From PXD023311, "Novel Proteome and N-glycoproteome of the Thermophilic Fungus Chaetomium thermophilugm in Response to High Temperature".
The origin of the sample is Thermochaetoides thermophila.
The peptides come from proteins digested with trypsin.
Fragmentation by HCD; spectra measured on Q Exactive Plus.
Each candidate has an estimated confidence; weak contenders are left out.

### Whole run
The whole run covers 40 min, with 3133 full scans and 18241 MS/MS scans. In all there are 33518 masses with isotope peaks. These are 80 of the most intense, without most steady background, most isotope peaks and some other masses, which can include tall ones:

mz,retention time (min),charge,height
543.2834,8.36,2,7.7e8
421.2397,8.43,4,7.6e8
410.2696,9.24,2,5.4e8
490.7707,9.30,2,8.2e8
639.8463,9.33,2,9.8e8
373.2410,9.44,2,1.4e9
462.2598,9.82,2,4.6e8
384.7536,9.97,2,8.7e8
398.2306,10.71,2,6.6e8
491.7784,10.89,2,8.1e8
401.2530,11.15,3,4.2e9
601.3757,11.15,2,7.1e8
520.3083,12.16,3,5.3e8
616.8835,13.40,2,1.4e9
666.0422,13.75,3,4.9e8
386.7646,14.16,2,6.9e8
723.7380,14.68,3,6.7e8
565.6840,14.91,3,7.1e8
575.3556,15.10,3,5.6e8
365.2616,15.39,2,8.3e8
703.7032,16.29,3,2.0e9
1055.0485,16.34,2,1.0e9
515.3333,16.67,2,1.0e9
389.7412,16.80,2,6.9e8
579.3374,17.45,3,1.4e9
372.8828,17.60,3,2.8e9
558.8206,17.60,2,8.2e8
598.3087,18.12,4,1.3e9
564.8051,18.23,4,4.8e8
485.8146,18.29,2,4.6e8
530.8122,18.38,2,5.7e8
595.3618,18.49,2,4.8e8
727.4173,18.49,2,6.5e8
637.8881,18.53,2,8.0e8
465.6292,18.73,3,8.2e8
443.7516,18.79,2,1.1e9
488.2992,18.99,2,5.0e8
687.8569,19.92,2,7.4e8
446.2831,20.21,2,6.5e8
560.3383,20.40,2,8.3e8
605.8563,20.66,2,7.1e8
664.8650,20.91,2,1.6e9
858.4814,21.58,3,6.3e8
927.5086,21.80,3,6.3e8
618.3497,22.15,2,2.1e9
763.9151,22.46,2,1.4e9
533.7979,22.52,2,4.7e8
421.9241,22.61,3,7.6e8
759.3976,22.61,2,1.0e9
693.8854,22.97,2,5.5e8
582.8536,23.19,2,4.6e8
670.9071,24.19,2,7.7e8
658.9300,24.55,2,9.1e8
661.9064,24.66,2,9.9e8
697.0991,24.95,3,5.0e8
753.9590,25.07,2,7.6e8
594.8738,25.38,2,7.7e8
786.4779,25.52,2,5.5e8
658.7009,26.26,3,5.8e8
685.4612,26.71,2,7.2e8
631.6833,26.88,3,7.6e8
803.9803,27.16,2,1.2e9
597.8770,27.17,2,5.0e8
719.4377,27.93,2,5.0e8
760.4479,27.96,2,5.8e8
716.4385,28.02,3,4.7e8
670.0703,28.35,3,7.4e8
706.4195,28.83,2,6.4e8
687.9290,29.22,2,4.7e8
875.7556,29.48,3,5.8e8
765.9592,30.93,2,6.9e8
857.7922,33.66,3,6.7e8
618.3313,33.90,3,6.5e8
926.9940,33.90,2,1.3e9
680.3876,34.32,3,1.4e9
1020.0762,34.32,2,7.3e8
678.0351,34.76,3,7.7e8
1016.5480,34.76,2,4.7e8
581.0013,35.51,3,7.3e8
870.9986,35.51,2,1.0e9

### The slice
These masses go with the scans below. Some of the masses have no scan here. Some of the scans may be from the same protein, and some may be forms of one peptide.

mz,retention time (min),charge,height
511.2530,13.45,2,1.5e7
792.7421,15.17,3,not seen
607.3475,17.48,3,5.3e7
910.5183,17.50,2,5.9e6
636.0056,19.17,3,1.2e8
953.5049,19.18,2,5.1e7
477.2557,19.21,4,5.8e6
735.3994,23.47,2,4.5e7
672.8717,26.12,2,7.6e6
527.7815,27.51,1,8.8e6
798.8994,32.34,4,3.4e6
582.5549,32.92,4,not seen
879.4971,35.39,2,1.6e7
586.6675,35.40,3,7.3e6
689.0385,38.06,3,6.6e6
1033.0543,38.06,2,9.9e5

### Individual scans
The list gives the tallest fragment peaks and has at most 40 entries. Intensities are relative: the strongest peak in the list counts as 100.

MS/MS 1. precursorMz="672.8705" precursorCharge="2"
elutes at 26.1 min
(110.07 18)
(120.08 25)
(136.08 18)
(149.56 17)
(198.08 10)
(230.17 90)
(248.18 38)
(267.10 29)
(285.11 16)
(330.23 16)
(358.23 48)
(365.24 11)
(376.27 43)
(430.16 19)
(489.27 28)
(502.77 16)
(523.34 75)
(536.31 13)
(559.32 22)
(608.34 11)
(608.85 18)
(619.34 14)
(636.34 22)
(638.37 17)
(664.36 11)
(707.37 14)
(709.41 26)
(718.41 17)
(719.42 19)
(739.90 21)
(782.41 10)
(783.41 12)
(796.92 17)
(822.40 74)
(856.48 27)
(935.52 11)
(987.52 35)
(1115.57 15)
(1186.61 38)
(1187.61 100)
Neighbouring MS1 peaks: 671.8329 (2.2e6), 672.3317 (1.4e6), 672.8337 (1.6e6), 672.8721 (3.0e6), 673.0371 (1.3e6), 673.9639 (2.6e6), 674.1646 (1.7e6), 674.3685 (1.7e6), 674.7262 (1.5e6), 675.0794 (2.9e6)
Peak annotations: 376.27 [y1], 523.34 [y2], 638.37 [y3], 709.41 [y4], 856.48 [y5], 987.52 [y6], 358.23 [b1], 489.27 [b2], 636.34 [b3], 707.37 [b4], 822.40 [b5], 330.23 [a1], 608.34 [a3], 664.36 [p-NH3 2+], 120.08 [imm. F], 230.17 [tag ion]
Peptide: (tmt)-QMFADFK(tmt) - 0.99
From: Putative heat shock protein (CTHT_0055270, G0SBY8, Chaetomium thermophilum)

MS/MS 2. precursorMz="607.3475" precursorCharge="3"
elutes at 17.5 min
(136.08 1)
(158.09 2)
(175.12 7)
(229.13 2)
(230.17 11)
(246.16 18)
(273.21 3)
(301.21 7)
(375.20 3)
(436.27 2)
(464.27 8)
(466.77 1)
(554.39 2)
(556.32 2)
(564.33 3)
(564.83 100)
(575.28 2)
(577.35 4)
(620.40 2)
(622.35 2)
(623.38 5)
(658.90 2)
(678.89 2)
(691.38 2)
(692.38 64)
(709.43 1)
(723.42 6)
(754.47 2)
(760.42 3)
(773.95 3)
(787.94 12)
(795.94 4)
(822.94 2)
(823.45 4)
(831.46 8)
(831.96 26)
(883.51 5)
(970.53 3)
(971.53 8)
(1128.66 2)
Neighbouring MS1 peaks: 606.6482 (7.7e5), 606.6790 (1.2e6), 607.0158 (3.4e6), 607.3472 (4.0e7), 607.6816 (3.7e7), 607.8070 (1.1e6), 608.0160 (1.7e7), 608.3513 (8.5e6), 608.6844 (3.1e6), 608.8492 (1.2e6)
Peak annotations: 175.12 [y1], 246.16 [y2], 375.20 [y3], 575.28 [y5], 466.77 [y6 2+], 1128.66 [y8], 564.83 [y8 2+], 622.35 [y9 2+], 678.89 [y10 2+], 760.42 [y11 2+], 301.21 [b1], 464.27 [b2], 577.35 [b3], 692.38 [b4], 623.38 [b7 2+], 658.90 [b8 2+], 723.42 [b9 2+], 787.94 [b10 2+], 158.09 [y1-NH3], 229.13 [y2-NH3], 556.32 [y8-NH3 2+], 273.21 [a1], 436.27 [a2], 554.39 [int(PVK(tmt))], 754.47 [int(PVK(tmt)AE)], 883.51 [int(PVK(tmt)AEE)], 136.08 [imm. Y], 230.17 [tag ion]
Peptide: (tmt)-AYIDPVK(tmt)AEEAR - 0.99
From: Putative heat shock protein (CTHT_0055270, G0SBY8, Chaetomium thermophilum)

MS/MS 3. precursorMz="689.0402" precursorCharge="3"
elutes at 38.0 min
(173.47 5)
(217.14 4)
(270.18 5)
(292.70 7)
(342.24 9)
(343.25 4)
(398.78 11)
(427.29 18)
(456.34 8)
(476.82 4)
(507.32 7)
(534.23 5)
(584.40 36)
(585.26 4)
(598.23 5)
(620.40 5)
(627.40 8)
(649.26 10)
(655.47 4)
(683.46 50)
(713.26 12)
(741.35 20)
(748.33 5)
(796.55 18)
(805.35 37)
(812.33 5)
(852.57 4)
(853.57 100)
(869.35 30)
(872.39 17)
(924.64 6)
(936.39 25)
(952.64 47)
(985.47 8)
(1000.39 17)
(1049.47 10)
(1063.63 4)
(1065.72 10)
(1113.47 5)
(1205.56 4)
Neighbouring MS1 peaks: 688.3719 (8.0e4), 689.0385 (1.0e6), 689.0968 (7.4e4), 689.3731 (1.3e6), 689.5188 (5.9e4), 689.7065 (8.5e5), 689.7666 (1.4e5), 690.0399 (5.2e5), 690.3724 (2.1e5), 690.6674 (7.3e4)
Peak annotations: 598.23 [y4], 713.26 [y5], 812.33 [y6], 869.35 [y7], 1000.39 [y8], 1113.47 [y9], 343.25 [b1], 456.34 [b2], 584.40 [b3], 683.46 [b4], 796.55 [b5], 853.57 [b6], 952.64 [b7], 1065.72 [b8], 534.23 [y4-CH4SO], 649.26 [y5-CH4SO], 748.33 [y6-CH4SO], 805.35 [y7-CH4SO], 936.39 [y8-CH4SO], 1049.47 [y9-CH4SO], 1205.56 [y11-CH4SO], 655.47 [a4], 924.64 [a7], 270.18 [int(VLG)]
Peptide: (tmt)-LIQVLGVLMGVDM(ox)EM(ox)R - 0.99
From: Putative heat shock protein (CTHT_0055270, G0SBY8, Chaetomium thermophilum)

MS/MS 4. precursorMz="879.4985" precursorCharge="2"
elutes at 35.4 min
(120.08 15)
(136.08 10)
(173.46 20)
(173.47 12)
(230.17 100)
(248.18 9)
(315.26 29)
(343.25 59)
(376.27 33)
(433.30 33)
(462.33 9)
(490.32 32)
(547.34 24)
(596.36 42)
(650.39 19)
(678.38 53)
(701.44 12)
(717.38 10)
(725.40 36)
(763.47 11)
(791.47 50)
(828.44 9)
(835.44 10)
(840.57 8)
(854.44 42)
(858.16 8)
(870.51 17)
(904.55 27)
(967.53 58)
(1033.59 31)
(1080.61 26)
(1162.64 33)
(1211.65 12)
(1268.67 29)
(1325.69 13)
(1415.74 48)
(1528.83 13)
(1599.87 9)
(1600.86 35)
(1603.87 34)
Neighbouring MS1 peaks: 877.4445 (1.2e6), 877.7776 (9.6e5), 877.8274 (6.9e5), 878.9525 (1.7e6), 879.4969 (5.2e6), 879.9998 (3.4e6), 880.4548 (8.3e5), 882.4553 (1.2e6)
Peak annotations: 376.27 [y1], 433.30 [y2], 596.36 [y3], 725.40 [y4], 854.44 [y5], 967.53 [y6], 1080.61 [y7], 1211.65 [y8], 1268.67 [y9], 1415.74 [y10], 343.25 [b1], 490.32 [b2], 547.34 [b3], 678.38 [b4], 791.47 [b5], 904.55 [b6], 1033.59 [b7], 1162.64 [b8], 1325.69 [b9], 315.26 [a1], 462.33 [a2], 650.39 [a4], 763.47 [a5], 120.08 [imm. F], 136.08 [imm. Y], 230.17 [tag ion]
Peptide: (tmt)-LFGMILEEYGK(tmt) - 0.99
From: EKC/KEOPS complex subunit BUD32 (CTHT_0051010, G0SD98, Chaetomium thermophilum)

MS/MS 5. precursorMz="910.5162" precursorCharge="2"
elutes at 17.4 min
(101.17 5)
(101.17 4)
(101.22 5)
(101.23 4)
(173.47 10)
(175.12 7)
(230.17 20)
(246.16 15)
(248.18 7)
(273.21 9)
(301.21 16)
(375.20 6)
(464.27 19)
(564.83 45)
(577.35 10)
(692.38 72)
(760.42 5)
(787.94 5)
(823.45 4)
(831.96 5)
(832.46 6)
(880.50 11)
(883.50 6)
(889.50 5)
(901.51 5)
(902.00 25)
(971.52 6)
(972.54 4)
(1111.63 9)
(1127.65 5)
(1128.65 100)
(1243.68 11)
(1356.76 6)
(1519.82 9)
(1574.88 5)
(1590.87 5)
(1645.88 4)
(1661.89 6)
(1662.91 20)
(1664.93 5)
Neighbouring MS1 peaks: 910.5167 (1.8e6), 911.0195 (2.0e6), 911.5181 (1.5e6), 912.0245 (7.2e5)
The same neutral mass as scan 2, at another charge and at about the same time. Shared peaks include scan 2's b4, b10 2+, y1, y2, y3, y8, y8 2+ and y11 2+.
Peak annotations: 175.12 [y1], 246.16 [y2], 375.20 [y3], 1128.65 [y8], 564.83 [y8 2+], 1243.68 [y9], 1356.76 [y10], 1519.82 [y11], 760.42 [y11 2+], 301.21 [b1], 464.27 [b2], 577.35 [b3], 692.38 [b4], 1574.88 [b10], 787.94 [b10 2+], 1111.63 [y8-NH3], 273.21 [a1], 901.51 [p-H2O 2+], 902.00 [p-NH3 2+], 883.50 [int(PVK(tmt)AEE)], 230.17 [tag ion]
Peptide: (tmt)-AYIDPVK(tmt)AEEAR - 0.99
From: Putative heat shock protein (CTHT_0055270, G0SBY8, Chaetomium thermophilum)

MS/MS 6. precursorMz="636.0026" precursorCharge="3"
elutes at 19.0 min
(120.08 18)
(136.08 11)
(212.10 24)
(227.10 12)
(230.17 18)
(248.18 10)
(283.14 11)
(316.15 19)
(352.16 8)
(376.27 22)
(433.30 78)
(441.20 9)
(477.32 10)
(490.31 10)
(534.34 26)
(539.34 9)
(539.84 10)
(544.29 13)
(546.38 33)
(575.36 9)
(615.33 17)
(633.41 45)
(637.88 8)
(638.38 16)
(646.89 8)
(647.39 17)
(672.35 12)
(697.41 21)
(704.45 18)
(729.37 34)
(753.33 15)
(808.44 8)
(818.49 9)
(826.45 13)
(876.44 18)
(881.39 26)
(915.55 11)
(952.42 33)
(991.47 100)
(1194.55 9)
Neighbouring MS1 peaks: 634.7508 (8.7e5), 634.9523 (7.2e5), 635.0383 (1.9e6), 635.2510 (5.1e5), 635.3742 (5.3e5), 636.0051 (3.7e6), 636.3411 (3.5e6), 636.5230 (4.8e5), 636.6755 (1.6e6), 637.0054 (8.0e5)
Peak annotations: 376.27 [y1], 433.30 [y2], 546.38 [y3], 633.41 [y4], 704.45 [y5], 818.49 [y6], 915.55 [y7], 544.29 [b4], 615.33 [b5], 672.35 [b6], 729.37 [b7], 876.44 [b8], 991.47 [b9], 212.10 [int(PN)], 283.14 [int(PNA)], 120.08 [imm. F], 230.17 [tag ion]
Peptide: (tmt)-EAGGAGGFDPNASIGK(tmt) - 0.99
From: Putative heat shock protein (CTHT_0055270, G0SBY8, Chaetomium thermophilum)

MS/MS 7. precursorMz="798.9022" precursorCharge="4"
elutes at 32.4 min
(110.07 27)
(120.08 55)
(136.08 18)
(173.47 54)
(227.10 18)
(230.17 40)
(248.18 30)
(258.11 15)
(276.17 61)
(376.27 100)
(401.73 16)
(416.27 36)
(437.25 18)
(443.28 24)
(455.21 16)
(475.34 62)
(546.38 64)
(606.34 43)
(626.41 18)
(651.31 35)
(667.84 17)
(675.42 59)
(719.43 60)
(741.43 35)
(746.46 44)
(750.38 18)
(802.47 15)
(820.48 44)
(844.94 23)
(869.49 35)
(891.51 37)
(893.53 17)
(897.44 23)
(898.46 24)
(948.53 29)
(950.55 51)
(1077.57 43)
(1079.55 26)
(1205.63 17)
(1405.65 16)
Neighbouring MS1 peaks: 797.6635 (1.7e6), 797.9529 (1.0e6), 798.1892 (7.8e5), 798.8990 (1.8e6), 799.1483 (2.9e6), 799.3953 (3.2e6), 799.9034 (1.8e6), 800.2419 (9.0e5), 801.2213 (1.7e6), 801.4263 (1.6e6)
Peak annotations: 376.27 [y1], 475.34 [y2], 546.38 [y3], 675.42 [y4], 746.46 [y5], 893.53 [y6], 950.55 [y7], 443.28 [b2], 606.34 [b3], 719.43 [b4], 820.48 [b5], 891.51 [b6], 948.53 [b7], 1077.57 [b8], 1205.63 [b9], 802.47 [b5-H2O], 258.11 [int(EQ)], 120.08 [imm. F], 136.08 [imm. Y], 230.17 [tag ion]
Peptide: (tmt)-NVYITAGEQEC(cam)FVDQC(cam)VGFAEAVK(tmt) - 0.90
From: Alpha/beta hydrolase fold-3 domain-containing protein (CTHT_0018570, G0S2V0, Chaetomium thermophilum)

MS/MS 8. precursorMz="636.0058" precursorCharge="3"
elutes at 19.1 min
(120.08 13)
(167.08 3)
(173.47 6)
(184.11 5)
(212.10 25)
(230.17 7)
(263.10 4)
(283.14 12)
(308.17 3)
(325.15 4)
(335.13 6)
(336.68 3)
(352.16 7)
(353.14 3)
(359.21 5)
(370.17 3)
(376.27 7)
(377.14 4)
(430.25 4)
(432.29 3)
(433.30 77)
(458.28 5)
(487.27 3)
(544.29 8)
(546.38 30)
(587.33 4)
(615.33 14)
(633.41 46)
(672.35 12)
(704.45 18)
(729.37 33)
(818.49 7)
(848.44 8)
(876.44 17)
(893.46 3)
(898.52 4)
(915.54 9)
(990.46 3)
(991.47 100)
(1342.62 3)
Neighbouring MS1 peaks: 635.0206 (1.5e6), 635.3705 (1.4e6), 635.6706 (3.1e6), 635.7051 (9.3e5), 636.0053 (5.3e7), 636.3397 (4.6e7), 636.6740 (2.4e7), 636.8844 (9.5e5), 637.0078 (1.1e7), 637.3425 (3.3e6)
Same precursor as scan 6 and at about the same time. The peaks in common include that scan's b9, y1, y2, y3, y4, y5, y6 and y7.
Peak annotations: 376.27 [y1], 433.30 [y2], 546.38 [y3], 633.41 [y4], 704.45 [y5], 818.49 [y6], 915.54 [y7], 458.28 [y7 2+], 359.21 [b1], 430.25 [b2], 487.27 [b3], 544.29 [b4], 615.33 [b5], 672.35 [b6], 729.37 [b7], 876.44 [b8], 991.47 [b9], 898.52 [y7-NH3], 1342.62 [b13-H2O], 587.33 [a5], 848.44 [a8], 184.11 [int(PN-CO)], 212.10 [int(PN)], 263.10 [int(FD)], 283.14 [int(PNA)], 370.17 [int(PNAS)], 377.14 [int(GGFD)], 120.08 [imm. F], 230.17 [tag ion]
Peptide: (tmt)-EAGGAGGFDPNASIGK(tmt) - 0.99
From: Putative heat shock protein (CTHT_0055270, G0SBY8, Chaetomium thermophilum)

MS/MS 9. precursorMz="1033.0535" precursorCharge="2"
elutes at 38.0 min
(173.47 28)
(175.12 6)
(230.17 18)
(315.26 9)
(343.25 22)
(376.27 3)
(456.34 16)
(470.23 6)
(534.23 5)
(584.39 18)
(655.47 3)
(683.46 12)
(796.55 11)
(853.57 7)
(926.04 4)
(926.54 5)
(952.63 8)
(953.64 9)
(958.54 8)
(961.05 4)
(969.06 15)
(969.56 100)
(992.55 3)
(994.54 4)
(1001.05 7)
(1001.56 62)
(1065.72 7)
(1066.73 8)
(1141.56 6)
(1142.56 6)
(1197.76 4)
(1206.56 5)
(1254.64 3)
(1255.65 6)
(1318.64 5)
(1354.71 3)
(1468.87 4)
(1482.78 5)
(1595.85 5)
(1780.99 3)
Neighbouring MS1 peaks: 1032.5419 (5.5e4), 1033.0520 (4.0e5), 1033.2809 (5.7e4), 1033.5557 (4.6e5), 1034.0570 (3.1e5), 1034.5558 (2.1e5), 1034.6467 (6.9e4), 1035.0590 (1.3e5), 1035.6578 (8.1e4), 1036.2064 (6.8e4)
Peak annotations: 175.12 [y1], 343.25 [b1], 456.34 [b2], 584.39 [b3], 683.46 [b4], 796.55 [b5], 853.57 [b6], 952.63 [b7], 1065.72 [b8], 1318.64 [y12-CH4SO], 315.26 [a1], 655.47 [a4], 1001.05 [p-CH4SO 2+], 230.17 [tag ion], 953.64 [b7 isotope], 1066.73 [b8 isotope]
Peptide: (tmt)-LIQVLGVLM(ox)GVDM(ox)EMR - 0.40; (tmt)-LIQVLGVLM(ox)GVDMEM(ox)R - 0.30; (tmt)-LIQVLGVLMGVDM(ox)EM(ox)R - 0.30
These differ only in where the modification sits.
From: Putative heat shock protein (CTHT_0055270, G0SBY8, Chaetomium thermophilum)

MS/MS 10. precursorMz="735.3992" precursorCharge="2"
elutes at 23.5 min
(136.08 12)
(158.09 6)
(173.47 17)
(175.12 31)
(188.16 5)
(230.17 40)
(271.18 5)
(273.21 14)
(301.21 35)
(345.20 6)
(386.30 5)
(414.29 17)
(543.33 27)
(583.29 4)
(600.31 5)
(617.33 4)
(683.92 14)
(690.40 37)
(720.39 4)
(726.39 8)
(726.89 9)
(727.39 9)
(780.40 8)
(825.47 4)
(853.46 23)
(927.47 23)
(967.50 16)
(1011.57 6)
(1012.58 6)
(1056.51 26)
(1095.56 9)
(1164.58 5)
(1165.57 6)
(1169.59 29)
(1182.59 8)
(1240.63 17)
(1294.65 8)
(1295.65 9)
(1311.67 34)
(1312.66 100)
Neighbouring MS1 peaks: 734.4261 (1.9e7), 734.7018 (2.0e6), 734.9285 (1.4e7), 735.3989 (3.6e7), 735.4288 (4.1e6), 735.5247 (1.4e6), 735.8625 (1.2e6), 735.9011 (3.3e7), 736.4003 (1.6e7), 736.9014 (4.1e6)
Peak annotations: 175.12 [y1], 617.33 [y5], 780.40 [y6], 927.47 [y7], 1056.51 [y8], 1169.59 [y9], 301.21 [b1], 414.29 [b2], 543.33 [b3], 690.40 [b4], 853.46 [b5], 967.50 [b6], 1095.56 [b7], 1182.59 [b8], 158.09 [y1-NH3], 271.18 [y2-NH3], 600.31 [y5-NH3], 1164.58 [b8-H2O], 1165.57 [b8-NH3], 273.21 [a1], 386.30 [a2], 825.47 [a5], 726.39 [p-H2O 2+], 136.08 [imm. Y], 230.17 [tag ion], 726.89 [p-H2O 2+ isotope], 727.39 [p-H2O 2+ 2nd isotope]
Peptide: (tmt)-AIEFYNQSLR - 0.99
From: Putative heat shock protein (CTHT_0055270, G0SBY8, Chaetomium thermophilum)

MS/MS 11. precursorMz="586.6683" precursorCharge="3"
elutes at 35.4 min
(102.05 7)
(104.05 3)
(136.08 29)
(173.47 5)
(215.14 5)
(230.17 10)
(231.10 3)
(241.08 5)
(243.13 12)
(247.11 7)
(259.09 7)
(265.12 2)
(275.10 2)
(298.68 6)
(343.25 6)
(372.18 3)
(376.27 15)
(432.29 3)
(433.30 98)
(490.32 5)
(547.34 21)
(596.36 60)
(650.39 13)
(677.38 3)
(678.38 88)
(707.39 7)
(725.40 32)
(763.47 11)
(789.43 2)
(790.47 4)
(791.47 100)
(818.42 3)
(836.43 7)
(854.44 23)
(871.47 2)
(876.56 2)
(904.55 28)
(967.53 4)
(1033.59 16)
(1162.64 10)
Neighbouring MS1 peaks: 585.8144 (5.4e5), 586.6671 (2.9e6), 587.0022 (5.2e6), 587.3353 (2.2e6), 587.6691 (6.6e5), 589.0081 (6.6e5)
Same neutral mass as scan 4, at another charge and at about the same time. The peaks in common include scan 4's b7, b8, y1, y2, y3, y4, y5 and y6.
Peak annotations: 376.27 [y1], 433.30 [y2], 596.36 [y3], 298.68 [y3 2+], 725.40 [y4], 854.44 [y5], 967.53 [y6], 343.25 [b1], 490.32 [b2], 547.34 [b3], 678.38 [b4], 791.47 [b5], 904.55 [b6], 1033.59 [b7], 1162.64 [b8], 707.39 [y4-H2O], 836.43 [y5-H2O], 650.39 [a4], 763.47 [a5], 876.56 [a6], 215.14 [int(LE-CO)], 231.10 [int(EE-CO)], 241.08 [int(EE-H2O)], 243.13 [int(LE)], 259.09 [int(EE)], 372.18 [int(LEE)], 102.05 [imm. E], 104.05 [imm. M], 136.08 [imm. Y], 230.17 [tag ion]
Peptide: (tmt)-LFGMILEEYGK(tmt) - 0.99
From: EKC/KEOPS complex subunit BUD32 (CTHT_0051010, G0SD98, Chaetomium thermophilum)

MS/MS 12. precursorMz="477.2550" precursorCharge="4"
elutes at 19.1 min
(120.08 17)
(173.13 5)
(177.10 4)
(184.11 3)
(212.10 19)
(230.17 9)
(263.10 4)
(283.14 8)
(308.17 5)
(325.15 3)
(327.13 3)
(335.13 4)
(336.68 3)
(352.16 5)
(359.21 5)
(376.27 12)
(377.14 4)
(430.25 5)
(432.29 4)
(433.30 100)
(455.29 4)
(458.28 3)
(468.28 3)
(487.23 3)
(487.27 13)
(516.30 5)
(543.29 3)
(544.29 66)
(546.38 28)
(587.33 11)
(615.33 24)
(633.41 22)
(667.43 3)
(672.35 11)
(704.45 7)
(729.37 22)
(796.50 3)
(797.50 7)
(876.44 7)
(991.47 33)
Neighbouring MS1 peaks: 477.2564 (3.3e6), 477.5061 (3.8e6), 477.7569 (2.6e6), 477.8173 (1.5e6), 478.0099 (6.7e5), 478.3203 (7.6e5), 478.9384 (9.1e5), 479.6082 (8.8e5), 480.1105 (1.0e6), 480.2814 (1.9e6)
The same neutral mass as scan 8, in a different charge state and at about the same time. The peaks in common include scan 8's b8, b9, y1, y2, y3, y4, y5 and y7 2+.
Peak annotations: 376.27 [y1], 433.30 [y2], 546.38 [y3], 633.41 [y4], 704.45 [y5], 458.28 [y7 2+], 359.21 [b1], 430.25 [b2], 487.27 [b3], 544.29 [b4], 615.33 [b5], 672.35 [b6], 729.37 [b7], 876.44 [b8], 991.47 [b9], 516.30 [a4], 587.33 [a5], 184.11 [int(PN-CO)], 212.10 [int(PN)], 263.10 [int(FD)], 283.14 [int(PNA)], 327.13 [int(DPN)], 377.14 [int(GGFD)], 120.08 [imm. F], 230.17 [tag ion]
Peptide: (tmt)-EAGGAGGFDPNASIGK(tmt) - 0.99
From: Putative heat shock protein (CTHT_0055270, G0SBY8, Chaetomium thermophilum)

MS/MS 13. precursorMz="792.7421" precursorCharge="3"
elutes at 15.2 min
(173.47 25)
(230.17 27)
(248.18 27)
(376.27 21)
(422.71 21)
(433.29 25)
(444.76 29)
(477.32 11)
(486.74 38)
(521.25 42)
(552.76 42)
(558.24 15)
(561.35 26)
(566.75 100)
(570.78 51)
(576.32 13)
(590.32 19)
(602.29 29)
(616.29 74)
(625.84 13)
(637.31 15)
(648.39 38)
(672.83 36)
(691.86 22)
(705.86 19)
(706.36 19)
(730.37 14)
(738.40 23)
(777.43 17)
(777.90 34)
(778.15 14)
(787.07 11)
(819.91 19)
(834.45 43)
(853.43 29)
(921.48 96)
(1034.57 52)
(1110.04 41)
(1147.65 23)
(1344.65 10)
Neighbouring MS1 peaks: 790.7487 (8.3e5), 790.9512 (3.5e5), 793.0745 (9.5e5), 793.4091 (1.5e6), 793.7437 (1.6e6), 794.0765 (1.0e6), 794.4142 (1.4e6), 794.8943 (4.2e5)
Peak annotations: 376.27 [y1], 477.32 [y2], 738.40 [y4], 853.43 [y5], 444.76 [b4 2+], 590.32 [b6 2+], 625.84 [b7 2+], 705.86 [b8 2+], 819.91 [b10 2+], 787.07 [p-NH3 3+], 230.17 [tag ion], 706.36 [b8 2+ isotope]
Peptide: (tmt)-EK(tmt)GDYQAC(cam)IDTC(cam)TK(tmt) - 0.99
From: Putative heat shock protein (CTHT_0055270, G0SBY8, Chaetomium thermophilum)

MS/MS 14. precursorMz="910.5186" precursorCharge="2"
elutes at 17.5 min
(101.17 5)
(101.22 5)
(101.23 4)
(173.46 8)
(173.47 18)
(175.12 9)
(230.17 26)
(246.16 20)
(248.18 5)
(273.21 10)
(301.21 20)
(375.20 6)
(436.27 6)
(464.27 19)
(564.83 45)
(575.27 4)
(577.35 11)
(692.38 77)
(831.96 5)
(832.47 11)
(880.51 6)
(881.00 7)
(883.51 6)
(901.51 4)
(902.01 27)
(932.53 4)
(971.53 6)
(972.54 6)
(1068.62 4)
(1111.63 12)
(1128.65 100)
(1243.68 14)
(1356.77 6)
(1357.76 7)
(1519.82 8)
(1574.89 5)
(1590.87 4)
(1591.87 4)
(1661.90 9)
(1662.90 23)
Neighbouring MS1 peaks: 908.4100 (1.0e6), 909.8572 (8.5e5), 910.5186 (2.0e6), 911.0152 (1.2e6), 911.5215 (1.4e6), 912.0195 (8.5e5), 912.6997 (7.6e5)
Same neutral mass as scan 2, at another charge and at about the same time. Shared peaks include scan 2's b3, b4, y1, y2, y3, y5, y8 and y8 2+.
Peak annotations: 175.12 [y1], 246.16 [y2], 375.20 [y3], 575.27 [y5], 932.53 [y6], 1128.65 [y8], 564.83 [y8 2+], 1243.68 [y9], 1356.77 [y10], 1519.82 [y11], 301.21 [b1], 464.27 [b2], 577.35 [b3], 692.38 [b4], 1574.89 [b10], 1111.63 [y8-NH3], 273.21 [a1], 436.27 [a2], 901.51 [p-H2O 2+], 902.01 [p-NH3 2+], 230.17 [tag ion]
Peptide: (tmt)-AYIDPVK(tmt)AEEAR - 0.99
From: Putative heat shock protein (CTHT_0055270, G0SBY8, Chaetomium thermophilum)

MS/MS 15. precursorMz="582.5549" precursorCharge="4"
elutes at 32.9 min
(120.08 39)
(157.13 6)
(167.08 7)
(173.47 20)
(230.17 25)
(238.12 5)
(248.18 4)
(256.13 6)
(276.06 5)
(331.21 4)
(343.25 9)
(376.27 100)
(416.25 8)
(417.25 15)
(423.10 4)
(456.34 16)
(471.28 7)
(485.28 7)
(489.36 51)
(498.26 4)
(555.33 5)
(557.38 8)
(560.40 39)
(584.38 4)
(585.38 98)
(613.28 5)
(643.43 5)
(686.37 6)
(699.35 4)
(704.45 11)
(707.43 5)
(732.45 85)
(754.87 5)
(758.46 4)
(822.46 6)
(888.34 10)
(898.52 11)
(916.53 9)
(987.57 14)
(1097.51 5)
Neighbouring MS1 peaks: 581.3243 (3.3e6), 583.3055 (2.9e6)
Peak annotations: 376.27 [y1], 489.36 [y2], 560.40 [y3], 707.43 [y4], 822.46 [y5], 1097.51 [y7], 343.25 [b1], 456.34 [b2], 585.38 [b3], 732.45 [b4], 916.53 [b6], 987.57 [b7], 643.43 [y4-CH4SO], 758.46 [y5-CH4SO], 898.52 [b6-H2O], 557.38 [a3], 704.45 [a4], 238.12 [int(PSA-H2O)], 256.13 [int(PSA)], 276.06 [int(DC(cam))], 423.10 [int(C(cam)DM(ox))], 498.26 [int(PSALE)], 613.28 [int(PSALED)], 120.08 [imm. F], 230.17 [tag ion]
Peptide: (tmt)-LLEFPSALEDC(cam)DM(ox)AIK(tmt) as its M+1 isotope - 0.99
From: Putative heat shock protein (CTHT_0055270, G0SBY8, Chaetomium thermophilum)

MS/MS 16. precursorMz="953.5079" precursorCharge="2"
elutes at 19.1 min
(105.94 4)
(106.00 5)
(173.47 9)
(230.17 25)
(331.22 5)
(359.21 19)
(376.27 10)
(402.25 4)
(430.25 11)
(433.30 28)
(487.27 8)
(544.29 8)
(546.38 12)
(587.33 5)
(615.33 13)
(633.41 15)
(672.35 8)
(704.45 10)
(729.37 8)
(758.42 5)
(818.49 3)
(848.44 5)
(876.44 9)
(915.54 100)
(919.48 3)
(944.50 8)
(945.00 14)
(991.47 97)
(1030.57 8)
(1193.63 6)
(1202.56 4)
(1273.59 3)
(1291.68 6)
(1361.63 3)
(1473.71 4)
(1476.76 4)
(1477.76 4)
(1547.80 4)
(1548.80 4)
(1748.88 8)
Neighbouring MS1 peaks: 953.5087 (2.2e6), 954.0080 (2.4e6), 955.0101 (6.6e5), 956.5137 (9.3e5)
The same neutral mass as scan 8, in a different charge state and at about the same time. Recurring here: scan 8's b9, y1, y2, y3, y4, y5, y6 and y7.
Peak annotations: 376.27 [y1], 433.30 [y2], 546.38 [y3], 633.41 [y4], 704.45 [y5], 818.49 [y6], 915.54 [y7], 1030.57 [y8], 1291.68 [y11], 1476.76 [y14], 1547.80 [y15], 359.21 [b1], 430.25 [b2], 487.27 [b3], 544.29 [b4], 615.33 [b5], 672.35 [b6], 729.37 [b7], 876.44 [b8], 991.47 [b9], 1202.56 [b11], 1273.59 [b12], 1473.71 [b14], 331.22 [a1], 402.25 [a2], 587.33 [a5], 848.44 [a8], 944.50 [p-H2O 2+], 945.00 [p-NH3 2+], 230.17 [tag ion], 1477.76 [y14 isotope], 1548.80 [y15 isotope]
Peptide: (tmt)-EAGGAGGFDPNASIGK(tmt) - 0.99
From: Putative heat shock protein (CTHT_0055270, G0SBY8, Chaetomium thermophilum)

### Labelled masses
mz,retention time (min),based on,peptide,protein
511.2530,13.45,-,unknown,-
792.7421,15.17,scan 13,(tmt)-EK(tmt)GDYQAC(cam)IDTC(cam)TK(tmt),Putative heat shock protein (G0SBY8)
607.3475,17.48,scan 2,(tmt)-AYIDPVK(tmt)AEEAR,Putative heat shock protein (G0SBY8)
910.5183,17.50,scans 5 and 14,(tmt)-AYIDPVK(tmt)AEEAR,Putative heat shock protein (G0SBY8)
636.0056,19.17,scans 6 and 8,(tmt)-EAGGAGGFDPNASIGK(tmt),Putative heat shock protein (G0SBY8)
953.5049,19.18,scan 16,(tmt)-EAGGAGGFDPNASIGK(tmt),Putative heat shock protein (G0SBY8)
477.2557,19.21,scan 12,(tmt)-EAGGAGGFDPNASIGK(tmt),Putative heat shock protein (G0SBY8)
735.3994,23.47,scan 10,(tmt)-AIEFYNQSLR,Putative heat shock protein (G0SBY8)
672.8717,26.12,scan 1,(tmt)-QMFADFK(tmt),Putative heat shock protein (G0SBY8)
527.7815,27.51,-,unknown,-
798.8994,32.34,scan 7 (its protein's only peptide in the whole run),(tmt)-NVYITAGEQEC(cam)FVDQC(cam)VGFAEAVK(tmt),Alpha/beta hydrolase fold-3 domain-containing protein (G0S2V0) (rests on one peptide)
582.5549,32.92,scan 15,(tmt)-LLEFPSALEDC(cam)DM(ox)AIK(tmt) as its M+1 isotope,Putative heat shock protein (G0SBY8)
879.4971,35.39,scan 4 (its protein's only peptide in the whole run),(tmt)-LFGMILEEYGK(tmt),EKC/KEOPS complex subunit BUD32 (G0SD98) (rests on one peptide)
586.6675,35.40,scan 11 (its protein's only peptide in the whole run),(tmt)-LFGMILEEYGK(tmt),EKC/KEOPS complex subunit BUD32 (G0SD98) (rests on one peptide)
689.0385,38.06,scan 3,(tmt)-LIQVLGVLMGVDM(ox)EM(ox)R,Putative heat shock protein (G0SBY8)
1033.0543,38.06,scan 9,(tmt)-LIQVLGVLM(ox)GVDM(ox)EMR (site uncertain),Putative heat shock protein (G0SBY8)

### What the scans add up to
- Scans 1, 2, 3, 5, 6, 8, 9, 10, 12, 13, 14, 15 and 16: 7 peptides of Putative heat shock protein (CTHT_0055270, G0SBY8, Chaetomium thermophilum). These scans cover residues 122-137, 186-201, 302-315, 322-328, 350-359, 384-395 and 438-453 of its 583 residues.